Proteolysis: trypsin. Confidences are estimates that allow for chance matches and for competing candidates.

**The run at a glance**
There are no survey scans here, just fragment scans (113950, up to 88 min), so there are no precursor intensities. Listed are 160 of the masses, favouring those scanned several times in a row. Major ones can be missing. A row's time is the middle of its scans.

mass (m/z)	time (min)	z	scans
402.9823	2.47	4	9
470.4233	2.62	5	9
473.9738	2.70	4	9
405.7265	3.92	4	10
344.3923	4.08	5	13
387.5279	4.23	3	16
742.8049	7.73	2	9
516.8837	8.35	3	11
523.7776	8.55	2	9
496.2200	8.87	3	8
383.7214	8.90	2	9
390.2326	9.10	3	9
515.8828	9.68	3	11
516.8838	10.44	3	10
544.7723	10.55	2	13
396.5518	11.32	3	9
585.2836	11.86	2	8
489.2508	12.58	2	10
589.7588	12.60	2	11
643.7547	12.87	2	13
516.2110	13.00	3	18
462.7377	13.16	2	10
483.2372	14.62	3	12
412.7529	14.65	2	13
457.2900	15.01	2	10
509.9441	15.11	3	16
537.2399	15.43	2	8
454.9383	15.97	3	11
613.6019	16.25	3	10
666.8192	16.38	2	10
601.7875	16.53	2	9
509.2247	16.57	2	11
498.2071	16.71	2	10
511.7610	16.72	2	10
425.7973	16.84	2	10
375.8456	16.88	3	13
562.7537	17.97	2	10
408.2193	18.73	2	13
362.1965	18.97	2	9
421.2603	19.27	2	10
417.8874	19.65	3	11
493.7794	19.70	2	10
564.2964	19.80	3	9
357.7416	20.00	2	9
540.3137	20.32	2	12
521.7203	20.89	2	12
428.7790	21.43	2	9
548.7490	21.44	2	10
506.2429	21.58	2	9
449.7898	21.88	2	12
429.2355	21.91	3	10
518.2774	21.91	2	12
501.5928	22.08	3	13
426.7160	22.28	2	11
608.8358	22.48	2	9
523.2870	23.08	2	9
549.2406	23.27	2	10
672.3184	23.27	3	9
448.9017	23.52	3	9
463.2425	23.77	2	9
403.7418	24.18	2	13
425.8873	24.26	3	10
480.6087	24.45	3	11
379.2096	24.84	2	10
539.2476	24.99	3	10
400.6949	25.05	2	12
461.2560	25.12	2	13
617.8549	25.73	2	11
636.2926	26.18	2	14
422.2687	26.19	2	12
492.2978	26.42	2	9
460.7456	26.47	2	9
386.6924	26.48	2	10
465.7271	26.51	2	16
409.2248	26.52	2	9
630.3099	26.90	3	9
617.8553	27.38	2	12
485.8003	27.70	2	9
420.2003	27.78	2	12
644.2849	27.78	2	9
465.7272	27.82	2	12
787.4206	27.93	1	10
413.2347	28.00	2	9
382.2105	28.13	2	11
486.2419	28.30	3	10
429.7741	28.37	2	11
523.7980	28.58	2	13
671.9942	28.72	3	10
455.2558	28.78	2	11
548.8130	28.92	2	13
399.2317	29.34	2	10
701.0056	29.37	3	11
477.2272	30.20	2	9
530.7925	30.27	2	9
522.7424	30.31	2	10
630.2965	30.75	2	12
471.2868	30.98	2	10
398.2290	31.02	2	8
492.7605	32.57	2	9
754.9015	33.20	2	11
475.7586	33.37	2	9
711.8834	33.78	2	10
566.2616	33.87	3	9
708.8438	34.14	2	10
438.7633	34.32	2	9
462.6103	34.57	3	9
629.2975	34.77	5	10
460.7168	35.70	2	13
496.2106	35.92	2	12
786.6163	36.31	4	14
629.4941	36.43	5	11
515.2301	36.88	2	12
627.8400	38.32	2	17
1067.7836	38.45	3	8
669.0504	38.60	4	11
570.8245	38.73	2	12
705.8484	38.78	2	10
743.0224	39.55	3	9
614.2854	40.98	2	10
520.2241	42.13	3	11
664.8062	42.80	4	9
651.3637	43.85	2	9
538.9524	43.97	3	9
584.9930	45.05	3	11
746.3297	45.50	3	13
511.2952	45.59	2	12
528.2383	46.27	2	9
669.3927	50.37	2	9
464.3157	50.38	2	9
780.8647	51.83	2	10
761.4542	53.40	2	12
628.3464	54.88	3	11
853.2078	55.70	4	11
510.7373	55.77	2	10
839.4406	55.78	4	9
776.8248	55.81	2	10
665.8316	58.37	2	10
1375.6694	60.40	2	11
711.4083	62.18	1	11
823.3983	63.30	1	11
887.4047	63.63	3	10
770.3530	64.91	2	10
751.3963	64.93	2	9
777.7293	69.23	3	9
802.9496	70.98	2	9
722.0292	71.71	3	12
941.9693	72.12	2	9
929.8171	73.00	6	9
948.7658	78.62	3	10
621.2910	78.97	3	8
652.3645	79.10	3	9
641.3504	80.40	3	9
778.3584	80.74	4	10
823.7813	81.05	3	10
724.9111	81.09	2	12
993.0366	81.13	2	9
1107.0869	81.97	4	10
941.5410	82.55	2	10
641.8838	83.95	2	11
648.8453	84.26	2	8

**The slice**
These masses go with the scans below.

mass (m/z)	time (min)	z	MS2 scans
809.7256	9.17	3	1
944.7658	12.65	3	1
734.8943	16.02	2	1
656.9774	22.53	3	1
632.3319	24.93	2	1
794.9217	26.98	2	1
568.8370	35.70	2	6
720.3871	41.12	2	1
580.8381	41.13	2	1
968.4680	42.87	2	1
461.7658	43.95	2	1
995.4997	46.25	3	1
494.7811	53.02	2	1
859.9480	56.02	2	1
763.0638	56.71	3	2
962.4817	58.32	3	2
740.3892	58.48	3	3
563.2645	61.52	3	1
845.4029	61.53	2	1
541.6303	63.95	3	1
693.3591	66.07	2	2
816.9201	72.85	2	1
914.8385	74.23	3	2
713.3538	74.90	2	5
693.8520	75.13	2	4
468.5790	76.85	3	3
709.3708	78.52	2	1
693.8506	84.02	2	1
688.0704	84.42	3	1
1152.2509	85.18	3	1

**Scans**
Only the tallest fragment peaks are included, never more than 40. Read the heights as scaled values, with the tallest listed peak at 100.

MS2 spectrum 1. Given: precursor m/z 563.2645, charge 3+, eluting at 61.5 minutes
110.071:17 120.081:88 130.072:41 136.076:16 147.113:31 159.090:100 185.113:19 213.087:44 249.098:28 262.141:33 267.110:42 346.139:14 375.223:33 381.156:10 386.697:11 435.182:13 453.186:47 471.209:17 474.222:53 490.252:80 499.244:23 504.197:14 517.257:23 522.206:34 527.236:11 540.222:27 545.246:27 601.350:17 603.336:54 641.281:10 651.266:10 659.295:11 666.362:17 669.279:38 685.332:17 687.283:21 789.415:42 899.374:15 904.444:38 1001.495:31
Potential peptides:
* EHWSFPDWIDLDK: high, 99%
Identified fragments: [(159.090, "imm. W"), (120.081, "imm. F"), (490.252, "y4"), (603.336, "y5"), (453.186, "b3"), (213.087, "internal-PD"), (789.415, "y6"), (267.110, "b2"), (904.444, "y7"), (669.279, "b5-18"), (522.206, "b4-18"), (375.223, "y3"), (262.141, "y2"), (1001.495, "y8"), (147.113, "y1"), (249.098, "b2-18"), (540.222, "b4"), (110.071, "imm. H"), (899.374, "b7"), (435.182, "b3-18"), (386.697, "y6-17^2+")]

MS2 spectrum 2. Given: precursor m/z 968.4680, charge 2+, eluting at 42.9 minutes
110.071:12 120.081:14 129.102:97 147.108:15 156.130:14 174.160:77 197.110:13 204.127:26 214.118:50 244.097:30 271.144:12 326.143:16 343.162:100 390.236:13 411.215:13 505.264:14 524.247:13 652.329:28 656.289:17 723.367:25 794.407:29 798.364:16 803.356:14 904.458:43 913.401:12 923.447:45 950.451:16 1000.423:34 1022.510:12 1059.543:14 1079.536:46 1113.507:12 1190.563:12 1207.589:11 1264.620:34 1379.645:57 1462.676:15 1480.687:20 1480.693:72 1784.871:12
Potential peptides:
* VNEITN(+0.98)GQGVEAAFDSVGK: fairly high, 90%
Identified fragments: [(343.162, "b3"), (129.102, "y1-18"), (1480.693, "y15"), (1379.645, "y14"), (214.118, "b2"), (1079.536, "y11"), (923.447, "y9"), (1264.620, "y13"), (794.407, "y8"), (652.329, "y6"), (723.367, "y7"), (1462.676, "y15-18"), (505.264, "y5"), (120.081, "imm. F"), (390.236, "y4"), (1190.563, "y12-17"), (1022.510, "y10"), (1207.589, "y12")]

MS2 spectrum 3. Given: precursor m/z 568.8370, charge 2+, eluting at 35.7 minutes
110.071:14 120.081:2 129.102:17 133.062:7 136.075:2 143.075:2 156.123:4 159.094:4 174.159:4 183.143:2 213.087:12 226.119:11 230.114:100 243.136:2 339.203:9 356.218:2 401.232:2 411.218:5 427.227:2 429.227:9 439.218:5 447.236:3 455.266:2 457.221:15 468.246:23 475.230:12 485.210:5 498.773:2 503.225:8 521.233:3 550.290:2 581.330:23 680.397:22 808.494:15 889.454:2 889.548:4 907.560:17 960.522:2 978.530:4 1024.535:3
Potential peptides: none found

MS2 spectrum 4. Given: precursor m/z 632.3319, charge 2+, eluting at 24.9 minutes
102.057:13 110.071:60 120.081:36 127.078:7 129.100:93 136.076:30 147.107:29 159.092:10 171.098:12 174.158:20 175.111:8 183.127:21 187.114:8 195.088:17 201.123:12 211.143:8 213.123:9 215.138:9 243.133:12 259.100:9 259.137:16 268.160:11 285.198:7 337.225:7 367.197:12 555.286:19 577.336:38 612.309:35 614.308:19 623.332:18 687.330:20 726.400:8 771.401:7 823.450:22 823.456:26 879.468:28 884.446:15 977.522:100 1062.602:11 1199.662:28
Potential peptides:
* HGM(+15.99)VFVPLGYK: low, 60%
Identified fragments: [(110.071, "imm. H"), (577.336, "y5"), (120.081, "imm. F"), (136.076, "imm. Y"), (687.330, "b6"), (555.286, "y10-17^2+"), (623.332, "precursor-18^2+"), (195.088, "b2"), (367.197, "y3"), (1062.602, "y10-64")]

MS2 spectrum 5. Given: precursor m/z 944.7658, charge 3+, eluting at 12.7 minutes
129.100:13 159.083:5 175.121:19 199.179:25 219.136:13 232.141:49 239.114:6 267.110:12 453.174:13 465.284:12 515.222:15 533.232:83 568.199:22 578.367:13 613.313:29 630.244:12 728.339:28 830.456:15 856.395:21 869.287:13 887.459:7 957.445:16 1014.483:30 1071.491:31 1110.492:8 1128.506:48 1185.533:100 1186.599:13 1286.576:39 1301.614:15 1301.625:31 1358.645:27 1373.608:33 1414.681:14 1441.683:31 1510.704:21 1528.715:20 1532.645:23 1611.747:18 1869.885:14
Potential peptides:
* LITHIHDGQGNDGTSTGGGGTQDYFQR: high, 99%
Identified fragments: [(1185.533, "y11"), (1128.506, "y10"), (1286.576, "y12"), (1373.608, "y13"), (1071.491, "y9"), (1441.683, "b14-18"), (1301.625, "b12"), (613.313, "y4"), (728.339, "y5"), (1358.645, "b13"), (199.179, "a2"), (856.395, "y6"), (1528.715, "b15-18"), (175.121, "y1"), (957.445, "y7"), (830.456, "b7"), (578.367, "b5"), (1186.599, "b11"), (465.284, "b4"), (1110.492, "b23^2+"), (239.114, "internal-TH")]

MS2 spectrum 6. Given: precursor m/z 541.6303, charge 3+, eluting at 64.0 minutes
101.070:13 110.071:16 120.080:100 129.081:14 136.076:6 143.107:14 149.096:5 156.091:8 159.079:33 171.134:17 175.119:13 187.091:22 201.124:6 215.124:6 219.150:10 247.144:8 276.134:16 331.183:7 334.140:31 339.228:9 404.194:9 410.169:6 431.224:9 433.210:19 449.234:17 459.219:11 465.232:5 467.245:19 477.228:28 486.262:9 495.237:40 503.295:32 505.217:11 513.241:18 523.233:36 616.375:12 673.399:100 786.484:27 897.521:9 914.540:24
Potential peptides:
* DAFVFQQLGINTIR as its M+1 isotope: high, 99%
Identified fragments: [(673.399, "y6"), (120.080, "imm. F"), (159.079, "a2"), (503.295, "y4"), (334.140, "b3"), (786.484, "y7"), (914.540, "y8"), (433.210, "b4"), (276.134, "internal-FQ"), (101.070, "imm. Q"), (175.119, "y1"), (616.375, "y5"), (219.150, "internal-FV-28"), (897.521, "y8-17"), (486.262, "y4-17"), (404.194, "internal-FQQ"), (247.144, "internal-FV")]

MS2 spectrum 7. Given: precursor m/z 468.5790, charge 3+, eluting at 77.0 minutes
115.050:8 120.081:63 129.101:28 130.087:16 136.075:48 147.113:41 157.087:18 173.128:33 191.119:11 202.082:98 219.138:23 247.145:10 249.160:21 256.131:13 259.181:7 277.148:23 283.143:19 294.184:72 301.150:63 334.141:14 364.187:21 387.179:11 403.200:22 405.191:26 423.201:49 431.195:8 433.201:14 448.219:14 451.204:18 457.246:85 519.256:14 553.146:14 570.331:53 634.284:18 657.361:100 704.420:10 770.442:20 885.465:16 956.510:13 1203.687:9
Potential peptides:
* SNVFADLSLYFK: high, 99%
Identified fragments: [(657.361, "y5"), (202.082, "b2"), (457.246, "y3"), (294.184, "y2"), (301.150, "b3"), (120.081, "imm. F"), (570.331, "y4"), (136.075, "imm. Y"), (147.113, "y1"), (129.101, "y1-18"), (364.187, "internal-SLY"), (770.442, "y6"), (283.143, "b3-18"), (634.284, "b6"), (130.087, "y1-17"), (885.465, "y7"), (334.141, "internal-FAD"), (519.256, "b5"), (448.219, "b4"), (956.510, "y8"), (247.145, "internal-VF"), (431.195, "b4-17")]

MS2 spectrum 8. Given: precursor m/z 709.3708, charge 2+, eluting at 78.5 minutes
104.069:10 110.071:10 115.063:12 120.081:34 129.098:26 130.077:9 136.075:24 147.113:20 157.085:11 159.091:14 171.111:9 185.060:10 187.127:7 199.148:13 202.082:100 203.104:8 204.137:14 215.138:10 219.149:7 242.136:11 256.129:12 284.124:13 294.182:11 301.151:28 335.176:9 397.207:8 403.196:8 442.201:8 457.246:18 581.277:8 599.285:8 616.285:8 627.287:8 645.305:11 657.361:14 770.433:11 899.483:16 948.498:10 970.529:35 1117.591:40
Potential peptides: unassigned

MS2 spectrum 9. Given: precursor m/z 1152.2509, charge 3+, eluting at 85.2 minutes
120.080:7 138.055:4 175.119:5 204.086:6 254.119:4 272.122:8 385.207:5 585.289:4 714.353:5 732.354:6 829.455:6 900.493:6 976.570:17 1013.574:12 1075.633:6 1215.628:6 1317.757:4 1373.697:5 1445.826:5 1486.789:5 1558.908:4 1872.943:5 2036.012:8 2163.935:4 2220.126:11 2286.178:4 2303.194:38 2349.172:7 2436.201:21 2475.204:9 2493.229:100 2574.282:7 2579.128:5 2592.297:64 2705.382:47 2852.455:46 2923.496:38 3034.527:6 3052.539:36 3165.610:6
Potential peptides:
* TSTIEAFLVGSEALYRDDLSASDLANAINEIR: high, 99%
Identified fragments: [(2493.229, "y23"), (2592.297, "y24"), (2705.382, "y25"), (2852.455, "y26"), (2923.496, "y27"), (3052.539, "y28"), (2436.201, "y22"), (1013.574, "y9"), (2220.126, "y20"), (2475.204, "y23-18"), (272.122, "b3-18"), (2036.012, "y18"), (2349.172, "y21"), (2574.282, "y24-18"), (120.080, "imm. F"), (732.354, "b7-18"), (829.455, "y7"), (900.493, "y8"), (1215.628, "y11"), (3034.527, "y28-18"), (3165.610, "y29"), (1872.943, "y17"), (1373.697, "y13"), (1486.789, "y14"), (175.119, "y1"), (385.207, "b4-18"), (585.289, "b6-18")]

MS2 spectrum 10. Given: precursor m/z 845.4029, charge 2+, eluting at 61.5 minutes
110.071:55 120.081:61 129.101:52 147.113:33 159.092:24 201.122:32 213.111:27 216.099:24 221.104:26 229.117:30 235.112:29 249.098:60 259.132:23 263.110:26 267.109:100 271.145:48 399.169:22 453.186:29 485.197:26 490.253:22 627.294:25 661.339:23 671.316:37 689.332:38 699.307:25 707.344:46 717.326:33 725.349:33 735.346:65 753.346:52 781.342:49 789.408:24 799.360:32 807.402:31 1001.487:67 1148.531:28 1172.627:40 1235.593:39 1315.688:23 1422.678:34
Potential peptides:
* EHWSFPDWIDLDK as its M+2 isotope: fairly high, 90%
Identified fragments: [(267.109, "b2"), (1001.487, "y8"), (120.081, "imm. F"), (249.098, "b2-18"), (110.071, "imm. H"), (129.101, "y1-18"), (1235.593, "y10"), (147.113, "y1"), (453.186, "b3"), (159.092, "imm. W"), (789.408, "y6"), (490.253, "y4"), (399.169, "internal-PDW")]

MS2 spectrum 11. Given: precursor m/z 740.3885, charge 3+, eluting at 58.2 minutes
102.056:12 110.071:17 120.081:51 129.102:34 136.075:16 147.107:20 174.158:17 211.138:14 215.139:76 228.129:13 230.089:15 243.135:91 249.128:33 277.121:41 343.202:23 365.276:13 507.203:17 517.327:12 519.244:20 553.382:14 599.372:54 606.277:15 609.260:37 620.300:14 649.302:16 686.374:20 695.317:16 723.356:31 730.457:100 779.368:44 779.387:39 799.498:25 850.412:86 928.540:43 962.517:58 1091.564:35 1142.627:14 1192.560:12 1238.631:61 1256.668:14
Potential peptides:
* HEAAEALGALNDVESLPILEK: fairly high, 90%
Identified fragments: [(850.412, "b9"), (599.372, "y5"), (779.368, "b8"), (928.540, "y8"), (609.260, "b6"), (129.102, "y1-18"), (799.498, "y7"), (110.071, "imm. H"), (1142.627, "y10"), (1256.668, "y11"), (1192.560, "b12"), (102.056, "imm. E")]
Probably mixed in: IEFELYDDIVPK (2+, m/z 740.88): b2 243.135, b4 519.244, y6 686.374, y8 962.517, y9 1091.564, y10 1238.631

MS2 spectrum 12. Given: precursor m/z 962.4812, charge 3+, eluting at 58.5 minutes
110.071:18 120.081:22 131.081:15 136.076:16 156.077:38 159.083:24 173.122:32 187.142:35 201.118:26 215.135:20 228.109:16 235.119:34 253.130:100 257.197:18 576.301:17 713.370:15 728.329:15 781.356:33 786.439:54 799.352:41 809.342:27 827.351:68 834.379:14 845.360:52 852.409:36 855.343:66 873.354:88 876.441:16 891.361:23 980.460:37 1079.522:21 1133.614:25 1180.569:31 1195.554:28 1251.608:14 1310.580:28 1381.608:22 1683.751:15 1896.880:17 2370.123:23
Potential peptides:
* TLSNVTSATISIDSLADGFDYHSSINR as its M+1 isotope: fairly high, 85%
Identified fragments: [(187.142, "a2"), (1195.554, "y10"), (1310.580, "y11"), (2370.123, "y22"), (1381.608, "y12"), (120.081, "imm. F"), (215.135, "b2"), (110.071, "imm. H"), (1896.880, "y17"), (576.301, "y5"), (136.076, "imm. Y"), (876.441, "y7"), (713.370, "y6")]

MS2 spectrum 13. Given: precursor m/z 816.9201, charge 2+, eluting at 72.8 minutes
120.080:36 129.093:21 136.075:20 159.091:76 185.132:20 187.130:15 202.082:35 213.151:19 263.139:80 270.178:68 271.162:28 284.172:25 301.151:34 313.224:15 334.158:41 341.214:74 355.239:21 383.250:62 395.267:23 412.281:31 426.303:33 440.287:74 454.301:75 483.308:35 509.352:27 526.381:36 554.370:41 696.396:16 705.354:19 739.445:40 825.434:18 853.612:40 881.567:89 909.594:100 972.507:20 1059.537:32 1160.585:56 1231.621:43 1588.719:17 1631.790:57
Potential peptides:
* LTWATSFETFLSTK as its M+1 isotope: fairly high, 90%
Identified fragments: [(159.091, "imm. W"), (1160.585, "y10"), (1231.621, "y11"), (120.080, "imm. F"), (1059.537, "y9"), (972.507, "y8"), (825.434, "y7"), (696.396, "y6")]

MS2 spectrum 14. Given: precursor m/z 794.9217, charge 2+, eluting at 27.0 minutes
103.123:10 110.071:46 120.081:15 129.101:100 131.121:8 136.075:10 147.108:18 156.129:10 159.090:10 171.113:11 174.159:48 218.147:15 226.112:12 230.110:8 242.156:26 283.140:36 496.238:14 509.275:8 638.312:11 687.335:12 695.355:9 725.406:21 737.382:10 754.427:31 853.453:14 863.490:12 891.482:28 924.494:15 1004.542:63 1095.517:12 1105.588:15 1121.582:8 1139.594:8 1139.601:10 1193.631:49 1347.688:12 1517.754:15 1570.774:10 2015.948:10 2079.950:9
Potential peptides:
* LQNQTPGIVEFSQK: fairly high, 90%
Identified fragments: [(129.101, "y1-18"), (1004.542, "y9"), (120.081, "imm. F"), (1105.588, "y10"), (1347.688, "y12"), (638.312, "y5"), (737.382, "y6"), (509.275, "y4")]

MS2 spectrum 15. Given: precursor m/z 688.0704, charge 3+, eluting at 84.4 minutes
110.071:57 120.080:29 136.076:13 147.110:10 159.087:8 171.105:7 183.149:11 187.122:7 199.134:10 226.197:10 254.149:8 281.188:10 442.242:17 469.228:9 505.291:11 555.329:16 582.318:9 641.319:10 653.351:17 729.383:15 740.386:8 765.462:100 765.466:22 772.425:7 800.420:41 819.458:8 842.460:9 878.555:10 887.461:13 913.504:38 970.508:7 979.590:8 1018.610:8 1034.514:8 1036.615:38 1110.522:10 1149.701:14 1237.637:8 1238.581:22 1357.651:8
Potential peptides:
* APIEELFIIGTLPILHGTK: high, 99%
Identified fragments: [(765.462, "y7"), (110.071, "imm. H"), (800.420, "b7"), (1036.615, "y10"), (913.504, "b8"), (120.080, "imm. F"), (653.351, "b6"), (442.242, "y4"), (555.329, "y5"), (729.383, "internal-PIEELF"), (1149.701, "y11"), (878.555, "y8"), (469.228, "internal-PIEE"), (582.318, "internal-PIEEL"), (979.590, "y9"), (1018.610, "y10-18"), (772.425, "a7")]

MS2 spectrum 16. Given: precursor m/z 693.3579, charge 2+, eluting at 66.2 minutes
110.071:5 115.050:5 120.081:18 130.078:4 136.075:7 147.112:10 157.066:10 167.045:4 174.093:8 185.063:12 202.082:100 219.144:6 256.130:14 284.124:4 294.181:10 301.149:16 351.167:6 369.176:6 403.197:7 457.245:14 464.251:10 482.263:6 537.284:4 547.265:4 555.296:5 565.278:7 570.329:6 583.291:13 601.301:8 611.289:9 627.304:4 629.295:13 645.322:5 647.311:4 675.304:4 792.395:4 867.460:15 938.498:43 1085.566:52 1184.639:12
Against scan 7, the neutral mass is about 18.01 Da lighter. Shared peaks include that scan's b2, b3, y1, y2, y3 and y4. Moved by the same mass: scan 7's y7 to 867.460, y8 to 938.498.
Potential peptides:
* SNVFAD(-18.01)LSLYFK: low, 50%
* SNVFADLS(-18.01)LYFK: very low, 35%
Localization is not certain.
Identified fragments, taking the likeliest candidate: [(202.082, "b2"), (1085.566, "y9"), (938.498, "y8"), (120.081, "imm. F"), (301.149, "b3"), (867.460, "y7"), (457.245, "y3"), (1184.639, "y10"), (294.181, "y2"), (147.112, "y1"), (136.075, "imm. Y"), (570.329, "y4"), (369.176, "internal-AD(-18.01)LS"), (284.124, "b3-17")]

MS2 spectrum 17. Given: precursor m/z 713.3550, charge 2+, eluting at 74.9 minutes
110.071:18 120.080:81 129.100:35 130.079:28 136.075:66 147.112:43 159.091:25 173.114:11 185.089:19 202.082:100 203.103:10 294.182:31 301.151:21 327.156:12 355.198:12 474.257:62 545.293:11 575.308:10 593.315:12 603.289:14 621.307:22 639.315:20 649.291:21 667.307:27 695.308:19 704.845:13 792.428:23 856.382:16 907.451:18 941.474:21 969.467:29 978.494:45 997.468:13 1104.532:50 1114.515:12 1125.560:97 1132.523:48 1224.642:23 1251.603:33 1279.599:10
Compared with scan 7, the neutral mass is about 21.98 Da heavier. The peaks in common include that scan's b2, b3, y1 and y2. Moved by the same mass: scan 7's y7 to 907.451, y8 to 978.494.
Potential peptides:
* SNVFADLSLYFK plus a sodium ion in place of a proton (+21.982 Da), site not determined: fairly high, 90%
Identified fragments: [(202.082, "b2"), (1125.560, "y9"), (120.080, "imm. F"), (136.075, "imm. Y"), (1104.532, "a10"), (1132.523, "b10"), (978.494, "y8"), (147.112, "y1"), (1251.603, "a11"), (294.182, "y2"), (969.467, "b9"), (1224.642, "y10"), (941.474, "a9"), (301.151, "b3"), (907.451, "y7"), (856.382, "b8"), (704.845, "precursor-17^2+"), (1114.515, "b10-18"), (1279.599, "b11")]

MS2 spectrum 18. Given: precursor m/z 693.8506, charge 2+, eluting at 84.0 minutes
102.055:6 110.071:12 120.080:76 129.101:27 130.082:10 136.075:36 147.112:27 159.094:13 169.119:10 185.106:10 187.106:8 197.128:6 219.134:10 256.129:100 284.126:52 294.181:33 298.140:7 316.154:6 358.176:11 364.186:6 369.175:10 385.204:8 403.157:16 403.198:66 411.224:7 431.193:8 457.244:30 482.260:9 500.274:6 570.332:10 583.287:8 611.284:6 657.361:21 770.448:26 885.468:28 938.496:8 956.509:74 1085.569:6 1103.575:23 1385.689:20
Compared with scan 7, this peptide measures about 17.03 Da lighter. The peaks in common include that scan's y1, y2, y3, y4, y5, y6, y7 and y8. Shifted by that mass: that scan's b3 to 284.126, b4 to 431.193.
Potential peptides:
* SN(-17.03)VFADLSLYFK: medium, 70%
Identified fragments: [(256.129, "a3"), (120.080, "imm. F"), (956.509, "y8"), (403.198, "a4"), (284.126, "b3"), (136.075, "imm. Y"), (294.181, "y2"), (457.244, "y3"), (885.468, "y7"), (129.101, "y1-18"), (147.112, "y1"), (770.448, "y6"), (1103.575, "y9"), (657.361, "y5"), (570.332, "y4"), (938.496, "y8-18"), (431.193, "b4"), (364.186, "internal-SLY"), (1085.569, "y9-18")]

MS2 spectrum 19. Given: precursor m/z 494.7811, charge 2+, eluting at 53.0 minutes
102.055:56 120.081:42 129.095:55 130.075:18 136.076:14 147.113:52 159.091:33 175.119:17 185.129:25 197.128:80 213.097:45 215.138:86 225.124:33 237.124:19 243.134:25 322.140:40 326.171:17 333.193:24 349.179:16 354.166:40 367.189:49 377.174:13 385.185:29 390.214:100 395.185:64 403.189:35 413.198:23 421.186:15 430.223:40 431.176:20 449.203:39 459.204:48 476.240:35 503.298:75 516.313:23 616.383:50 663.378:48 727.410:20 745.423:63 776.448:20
Potential peptides:
* ELELLGWK as its M+1 isotope: high, 99%
Identified fragments: [(390.214, "y3"), (215.138, "a2"), (503.298, "y4"), (745.423, "y6"), (102.055, "a1"), (147.113, "y1"), (616.383, "y5"), (354.166, "b3-18"), (225.124, "b2-18"), (159.091, "imm. W"), (243.134, "b2"), (333.193, "y2"), (727.410, "y6-18")]

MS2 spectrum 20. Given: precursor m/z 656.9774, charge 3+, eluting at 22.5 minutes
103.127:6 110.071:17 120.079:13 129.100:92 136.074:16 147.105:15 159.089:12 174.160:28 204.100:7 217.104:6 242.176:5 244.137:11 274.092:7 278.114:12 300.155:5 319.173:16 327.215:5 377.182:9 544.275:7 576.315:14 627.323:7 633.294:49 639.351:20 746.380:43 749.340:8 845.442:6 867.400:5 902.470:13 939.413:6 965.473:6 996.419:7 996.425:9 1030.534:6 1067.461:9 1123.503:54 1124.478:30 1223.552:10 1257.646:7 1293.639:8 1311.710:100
Potential peptides:
* SETHGGSPWGAGVIAGADGSR: fairly high, 90%
Identified fragments: [(633.294, "y7"), (746.380, "y8"), (1124.478, "b12"), (110.071, "imm. H"), (319.173, "y3"), (902.470, "y10"), (159.089, "imm. W"), (244.137, "y2-18"), (1223.552, "b13"), (1067.461, "b11"), (996.419, "b10"), (845.442, "y9"), (939.413, "b9"), (1030.534, "y12")]

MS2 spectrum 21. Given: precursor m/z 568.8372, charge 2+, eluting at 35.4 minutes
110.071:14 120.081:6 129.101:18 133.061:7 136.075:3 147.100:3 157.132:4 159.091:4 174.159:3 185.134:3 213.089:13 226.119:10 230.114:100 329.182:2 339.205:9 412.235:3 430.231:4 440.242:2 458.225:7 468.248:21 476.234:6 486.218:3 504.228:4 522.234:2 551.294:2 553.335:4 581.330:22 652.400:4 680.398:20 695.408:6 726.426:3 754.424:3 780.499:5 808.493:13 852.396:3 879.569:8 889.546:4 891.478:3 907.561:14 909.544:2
Potential peptides: none found

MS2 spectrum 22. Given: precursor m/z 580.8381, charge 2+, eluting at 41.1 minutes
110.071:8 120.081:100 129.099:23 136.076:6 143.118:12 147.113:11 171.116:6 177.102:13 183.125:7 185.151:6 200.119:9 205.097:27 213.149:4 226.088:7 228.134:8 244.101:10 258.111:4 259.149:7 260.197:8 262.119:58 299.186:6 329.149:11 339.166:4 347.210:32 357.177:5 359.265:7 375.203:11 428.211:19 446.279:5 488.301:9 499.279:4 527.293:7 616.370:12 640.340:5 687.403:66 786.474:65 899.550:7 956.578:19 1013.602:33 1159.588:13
Potential peptides:
* FGGLVAQEVLK: high, 99%
Identified fragments: [(120.081, "imm. F"), (687.403, "y6"), (786.474, "y7"), (262.119, "b3"), (1013.602, "y10"), (347.210, "a4"), (205.097, "b2"), (428.211, "internal-VAQE"), (956.578, "y9"), (177.102, "a2"), (616.370, "y5"), (147.113, "y1"), (375.203, "b4"), (260.197, "y2"), (228.134, "internal-GGL"), (899.550, "y8"), (359.265, "y3"), (527.293, "b6-18"), (357.177, "internal-QEV"), (339.166, "internal-QEV-18"), (258.111, "internal-QE")]

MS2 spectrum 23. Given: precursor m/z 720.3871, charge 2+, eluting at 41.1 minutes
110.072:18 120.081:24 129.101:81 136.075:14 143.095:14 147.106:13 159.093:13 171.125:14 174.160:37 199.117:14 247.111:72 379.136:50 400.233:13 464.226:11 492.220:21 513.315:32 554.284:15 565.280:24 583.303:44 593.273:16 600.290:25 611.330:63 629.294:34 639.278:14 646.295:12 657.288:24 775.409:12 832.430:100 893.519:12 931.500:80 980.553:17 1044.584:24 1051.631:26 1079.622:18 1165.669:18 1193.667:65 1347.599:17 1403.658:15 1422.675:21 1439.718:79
Potential peptides:
* IRDLLPANSVNPM: medium, 80%
Identified fragments: [(247.111, "y2"), (1193.667, "b11"), (1051.631, "a10"), (1165.669, "a11"), (1079.622, "b10"), (980.553, "b9"), (893.519, "b8")]

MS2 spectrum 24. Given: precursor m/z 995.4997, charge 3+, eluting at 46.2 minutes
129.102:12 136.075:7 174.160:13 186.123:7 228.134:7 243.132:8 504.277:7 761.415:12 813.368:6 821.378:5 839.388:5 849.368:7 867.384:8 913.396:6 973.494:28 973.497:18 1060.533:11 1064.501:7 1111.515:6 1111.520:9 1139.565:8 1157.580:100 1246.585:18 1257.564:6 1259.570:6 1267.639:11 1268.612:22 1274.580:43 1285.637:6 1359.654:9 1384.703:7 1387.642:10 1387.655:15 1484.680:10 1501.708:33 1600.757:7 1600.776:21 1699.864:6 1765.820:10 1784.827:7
Potential peptides:
* IEADFIGHNNYINVVQPSPDGSLAASAGK: fairly high, 90%
Identified fragments: [(1157.580, "y13"), (1274.580, "b11"), (1501.708, "b13"), (973.494, "y11"), (1268.612, "y14-17"), (1600.776, "b14"), (1246.585, "a11"), (1387.655, "b12"), (129.102, "y1-18"), (761.415, "y9"), (1060.533, "y12"), (1484.680, "b13-17"), (243.132, "b2"), (1139.565, "y13-18"), (228.134, "internal-IN"), (1384.703, "y15"), (186.123, "y2-18"), (136.075, "imm. Y"), (504.277, "y6"), (1257.564, "b11-17"), (1111.515, "b10"), (1285.637, "y14")]

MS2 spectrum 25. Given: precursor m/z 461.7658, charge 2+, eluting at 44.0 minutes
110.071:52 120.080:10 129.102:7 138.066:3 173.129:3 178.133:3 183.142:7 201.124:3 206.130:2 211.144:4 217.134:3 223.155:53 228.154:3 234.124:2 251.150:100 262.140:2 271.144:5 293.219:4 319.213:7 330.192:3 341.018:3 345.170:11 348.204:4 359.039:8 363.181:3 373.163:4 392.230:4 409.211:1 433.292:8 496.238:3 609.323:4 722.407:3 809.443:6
Potential peptides:
* ISILSFDK: fairly high, 90%
Identified fragments: [(120.080, "imm. F"), (129.102, "y1-18"), (809.443, "y7"), (609.323, "y5"), (496.238, "y4"), (173.129, "a2"), (201.124, "b2"), (722.407, "y6"), (262.140, "y2"), (409.211, "y3")]

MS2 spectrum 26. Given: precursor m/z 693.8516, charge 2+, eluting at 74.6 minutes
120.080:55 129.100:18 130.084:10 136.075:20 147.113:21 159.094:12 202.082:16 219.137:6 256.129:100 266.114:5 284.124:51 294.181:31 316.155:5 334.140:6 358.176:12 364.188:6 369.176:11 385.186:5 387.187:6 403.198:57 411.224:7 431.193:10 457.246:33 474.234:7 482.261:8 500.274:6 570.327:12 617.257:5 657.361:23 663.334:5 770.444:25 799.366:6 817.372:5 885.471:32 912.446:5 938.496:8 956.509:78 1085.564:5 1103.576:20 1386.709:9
Potential peptides:
* SN(-17.03)VFADLSLYFK: very low, 25%
Identified fragments: [(256.129, "a3"), (956.509, "y8"), (403.198, "a4"), (120.080, "imm. F"), (284.124, "b3"), (457.246, "y3"), (885.471, "y7"), (294.181, "y2"), (770.444, "y6"), (657.361, "y5"), (147.113, "y1"), (1103.576, "y9"), (136.075, "imm. Y"), (570.327, "y4"), (431.193, "b4"), (938.496, "y8-18"), (334.140, "internal-FAD"), (387.187, "internal-ADLS"), (799.366, "b8-18"), (364.188, "internal-SLY"), (1085.564, "y9-18"), (817.372, "b8"), (912.446, "b9-18"), (266.114, "b3-18"), (617.257, "b6")]

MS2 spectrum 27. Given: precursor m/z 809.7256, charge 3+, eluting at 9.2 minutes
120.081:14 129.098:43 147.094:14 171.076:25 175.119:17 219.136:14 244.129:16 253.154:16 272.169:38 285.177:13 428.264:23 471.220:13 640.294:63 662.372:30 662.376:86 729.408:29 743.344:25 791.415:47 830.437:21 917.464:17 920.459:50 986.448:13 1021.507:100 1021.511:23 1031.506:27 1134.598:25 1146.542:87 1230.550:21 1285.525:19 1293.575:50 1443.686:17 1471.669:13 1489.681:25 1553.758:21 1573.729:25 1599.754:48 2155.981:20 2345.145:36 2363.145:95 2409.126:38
Potential peptides:
* RPSLSTSTSNDM(+15.99)ITEEPHGVPR: high, 99%
Identified fragments: [(1021.507, "y9"), (1146.542, "b11"), (1293.575, "b12"), (920.459, "y8"), (791.415, "y7"), (272.169, "y2"), (662.372, "y6"), (1031.506, "b10"), (1489.681, "b14-18"), (1134.598, "y10"), (428.264, "y4"), (830.437, "b8"), (2155.981, "b20"), (917.464, "b9"), (175.119, "y1")]

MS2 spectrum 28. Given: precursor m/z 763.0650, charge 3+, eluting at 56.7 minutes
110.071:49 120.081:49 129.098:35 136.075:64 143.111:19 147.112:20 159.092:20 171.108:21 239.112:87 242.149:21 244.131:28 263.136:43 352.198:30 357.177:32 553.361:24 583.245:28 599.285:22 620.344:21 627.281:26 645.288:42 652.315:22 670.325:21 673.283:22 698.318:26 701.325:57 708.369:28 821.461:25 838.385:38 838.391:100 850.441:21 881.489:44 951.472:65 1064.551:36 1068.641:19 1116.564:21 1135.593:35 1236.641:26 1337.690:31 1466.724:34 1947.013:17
Potential peptides:
* THLQDLIETTALIHYESFR: high, 99%
Identified fragments: [(239.112, "b2"), (951.472, "y7"), (136.075, "imm. Y"), (701.325, "y5"), (110.071, "imm. H"), (120.081, "imm. F"), (838.385, "y6"), (1064.551, "y8"), (1135.593, "y9"), (1466.724, "y12"), (357.177, "internal-LQD"), (1337.690, "y11"), (352.198, "b3"), (708.369, "b6"), (1236.641, "y10"), (821.461, "b7"), (242.149, "internal-LQ")]

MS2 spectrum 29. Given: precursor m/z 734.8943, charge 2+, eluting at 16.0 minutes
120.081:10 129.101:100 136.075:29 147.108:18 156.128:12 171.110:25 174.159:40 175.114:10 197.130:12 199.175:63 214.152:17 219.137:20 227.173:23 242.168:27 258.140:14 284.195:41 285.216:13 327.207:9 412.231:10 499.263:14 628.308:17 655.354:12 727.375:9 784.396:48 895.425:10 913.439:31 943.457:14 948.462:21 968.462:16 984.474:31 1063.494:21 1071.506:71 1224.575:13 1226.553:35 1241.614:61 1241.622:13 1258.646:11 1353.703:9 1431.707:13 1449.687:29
Potential peptides:
* LIGLSAEGVESHQK as its M+1 isotope: high, 99%
Identified fragments: [(129.101, "y1-18"), (1071.506, "y10"), (1241.614, "y12"), (784.396, "y7"), (284.195, "b3"), (984.474, "y9"), (913.439, "y8"), (227.173, "b2"), (628.308, "y5"), (499.263, "y4"), (412.231, "y3"), (895.425, "y8-18"), (727.375, "y6")]

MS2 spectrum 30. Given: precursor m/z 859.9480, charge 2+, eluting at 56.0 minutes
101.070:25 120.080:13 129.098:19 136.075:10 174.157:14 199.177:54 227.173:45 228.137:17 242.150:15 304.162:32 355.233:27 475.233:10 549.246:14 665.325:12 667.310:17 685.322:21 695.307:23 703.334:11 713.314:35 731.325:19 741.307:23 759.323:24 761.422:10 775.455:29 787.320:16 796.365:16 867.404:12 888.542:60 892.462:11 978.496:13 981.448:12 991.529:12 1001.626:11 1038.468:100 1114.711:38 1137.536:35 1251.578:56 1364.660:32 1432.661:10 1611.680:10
Potential peptides:
* LLQLNVGNAMFVDER: high, 99%
Identified fragments: [(1038.468, "y9"), (1251.578, "y11"), (227.173, "b2"), (1137.536, "y10"), (304.162, "y2"), (1364.660, "y12"), (355.233, "b3"), (101.070, "imm. Q"), (796.365, "y6"), (242.150, "internal-LQ"), (120.080, "imm. F"), (981.448, "y8"), (867.404, "y7"), (665.325, "y5")]

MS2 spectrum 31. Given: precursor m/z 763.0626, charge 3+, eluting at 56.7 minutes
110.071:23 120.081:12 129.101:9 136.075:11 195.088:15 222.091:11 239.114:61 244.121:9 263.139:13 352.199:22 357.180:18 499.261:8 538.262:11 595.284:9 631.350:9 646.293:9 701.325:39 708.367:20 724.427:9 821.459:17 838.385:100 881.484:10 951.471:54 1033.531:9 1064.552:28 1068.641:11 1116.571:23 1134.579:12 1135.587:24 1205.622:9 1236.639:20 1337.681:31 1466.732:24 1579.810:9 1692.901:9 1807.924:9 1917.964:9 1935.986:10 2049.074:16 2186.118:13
Same precursor as scan 28 and at about the same time. The peaks in common include scan 28's y5, y6, y7, y8, y9, y10, y11 and y12.
Potential peptides:
* THLQDLIETTALIHYESFR: high, 99%
Identified fragments: [(838.385, "y6"), (239.114, "b2"), (951.471, "y7"), (701.325, "y5"), (1337.681, "y11"), (1064.552, "y8"), (1466.732, "y12"), (1135.587, "y9"), (110.071, "imm. H"), (352.199, "b3"), (1236.639, "y10"), (708.367, "b6"), (357.180, "internal-LQD"), (821.459, "b7"), (2049.074, "y17"), (2186.118, "y18"), (120.081, "imm. F"), (1134.579, "b10-18"), (136.075, "imm. Y"), (538.262, "y4"), (1935.986, "y16"), (1579.810, "y13"), (1917.964, "y16-18"), (1205.622, "b11-18"), (1033.531, "b9-18"), (1692.901, "y14"), (1807.924, "y15"), (595.284, "b5")]

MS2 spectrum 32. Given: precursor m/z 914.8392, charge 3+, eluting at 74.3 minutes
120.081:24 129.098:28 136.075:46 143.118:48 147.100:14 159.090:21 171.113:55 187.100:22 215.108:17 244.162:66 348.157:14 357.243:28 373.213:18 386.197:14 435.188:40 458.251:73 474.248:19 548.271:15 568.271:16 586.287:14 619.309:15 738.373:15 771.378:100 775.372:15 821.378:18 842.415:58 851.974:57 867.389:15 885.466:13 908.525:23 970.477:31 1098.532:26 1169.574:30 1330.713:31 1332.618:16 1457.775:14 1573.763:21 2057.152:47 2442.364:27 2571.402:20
Potential peptides:
* VAEGTQVLELPFKGDDITM(+15.99)VLILPK: low, 40%
Identified fragments: [(244.162, "y2"), (851.974, "y15^2+"), (171.113, "b2"), (143.118, "a2"), (1330.713, "y12"), (357.243, "y3"), (120.081, "imm. F"), (908.525, "y16^2+"), (568.271, "b6-18"), (348.157, "internal-TM(+15.99)V"), (586.287, "b6")]

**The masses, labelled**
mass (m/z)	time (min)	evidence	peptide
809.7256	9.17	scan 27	RPSLSTSTSNDM(+15.99)ITEEPHGVPR
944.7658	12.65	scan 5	LITHIHDGQGNDGTSTGGGGTQDYFQR
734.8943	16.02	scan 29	LIGLSAEGVESHQK as its M+1 isotope
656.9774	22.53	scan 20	SETHGGSPWGAGVIAGADGSR
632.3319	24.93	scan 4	HGM(+15.99)VFVPLGYK (uncertain)
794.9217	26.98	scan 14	LQNQTPGIVEFSQK
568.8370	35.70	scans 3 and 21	no label
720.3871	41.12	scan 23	IRDLLPANSVNPM (uncertain)
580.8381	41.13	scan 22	FGGLVAQEVLK
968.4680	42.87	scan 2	VNEITN(+0.98)GQGVEAAFDSVGK
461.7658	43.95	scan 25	ISILSFDK
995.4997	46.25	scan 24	IEADFIGHNNYINVVQPSPDGSLAASAGK
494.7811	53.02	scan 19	ELELLGWK as its M+1 isotope
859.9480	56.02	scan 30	LLQLNVGNAMFVDER
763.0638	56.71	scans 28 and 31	THLQDLIETTALIHYESFR
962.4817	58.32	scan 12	TLSNVTSATISIDSLADGFDYHSSINR as its M+1 isotope
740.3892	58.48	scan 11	HEAAEALGALNDVESLPILEK
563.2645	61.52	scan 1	EHWSFPDWIDLDK
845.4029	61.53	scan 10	EHWSFPDWIDLDK as its M+2 isotope
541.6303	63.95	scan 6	DAFVFQQLGINTIR as its M+1 isotope
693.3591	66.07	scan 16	SNVFAD(-18.01)LSLYFK (site uncertain)
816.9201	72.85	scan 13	LTWATSFETFLSTK as its M+1 isotope
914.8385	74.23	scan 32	VAEGTQVLELPFKGDDITM(+15.99)VLILPK (only a guess)
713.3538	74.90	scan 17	SNVFADLSLYFK with a sodium ion in place of a proton (+21.982 Da); the site is not settled
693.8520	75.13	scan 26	SN(-17.03)VFADLSLYFK (only a guess)
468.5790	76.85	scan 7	SNVFADLSLYFK
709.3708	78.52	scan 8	no label
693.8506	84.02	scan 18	SN(-17.03)VFADLSLYFK (uncertain)
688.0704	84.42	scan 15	APIEELFIIGTLPILHGTK
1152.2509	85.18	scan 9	TSTIEAFLVGSEALYRDDLSASDLANAINEIR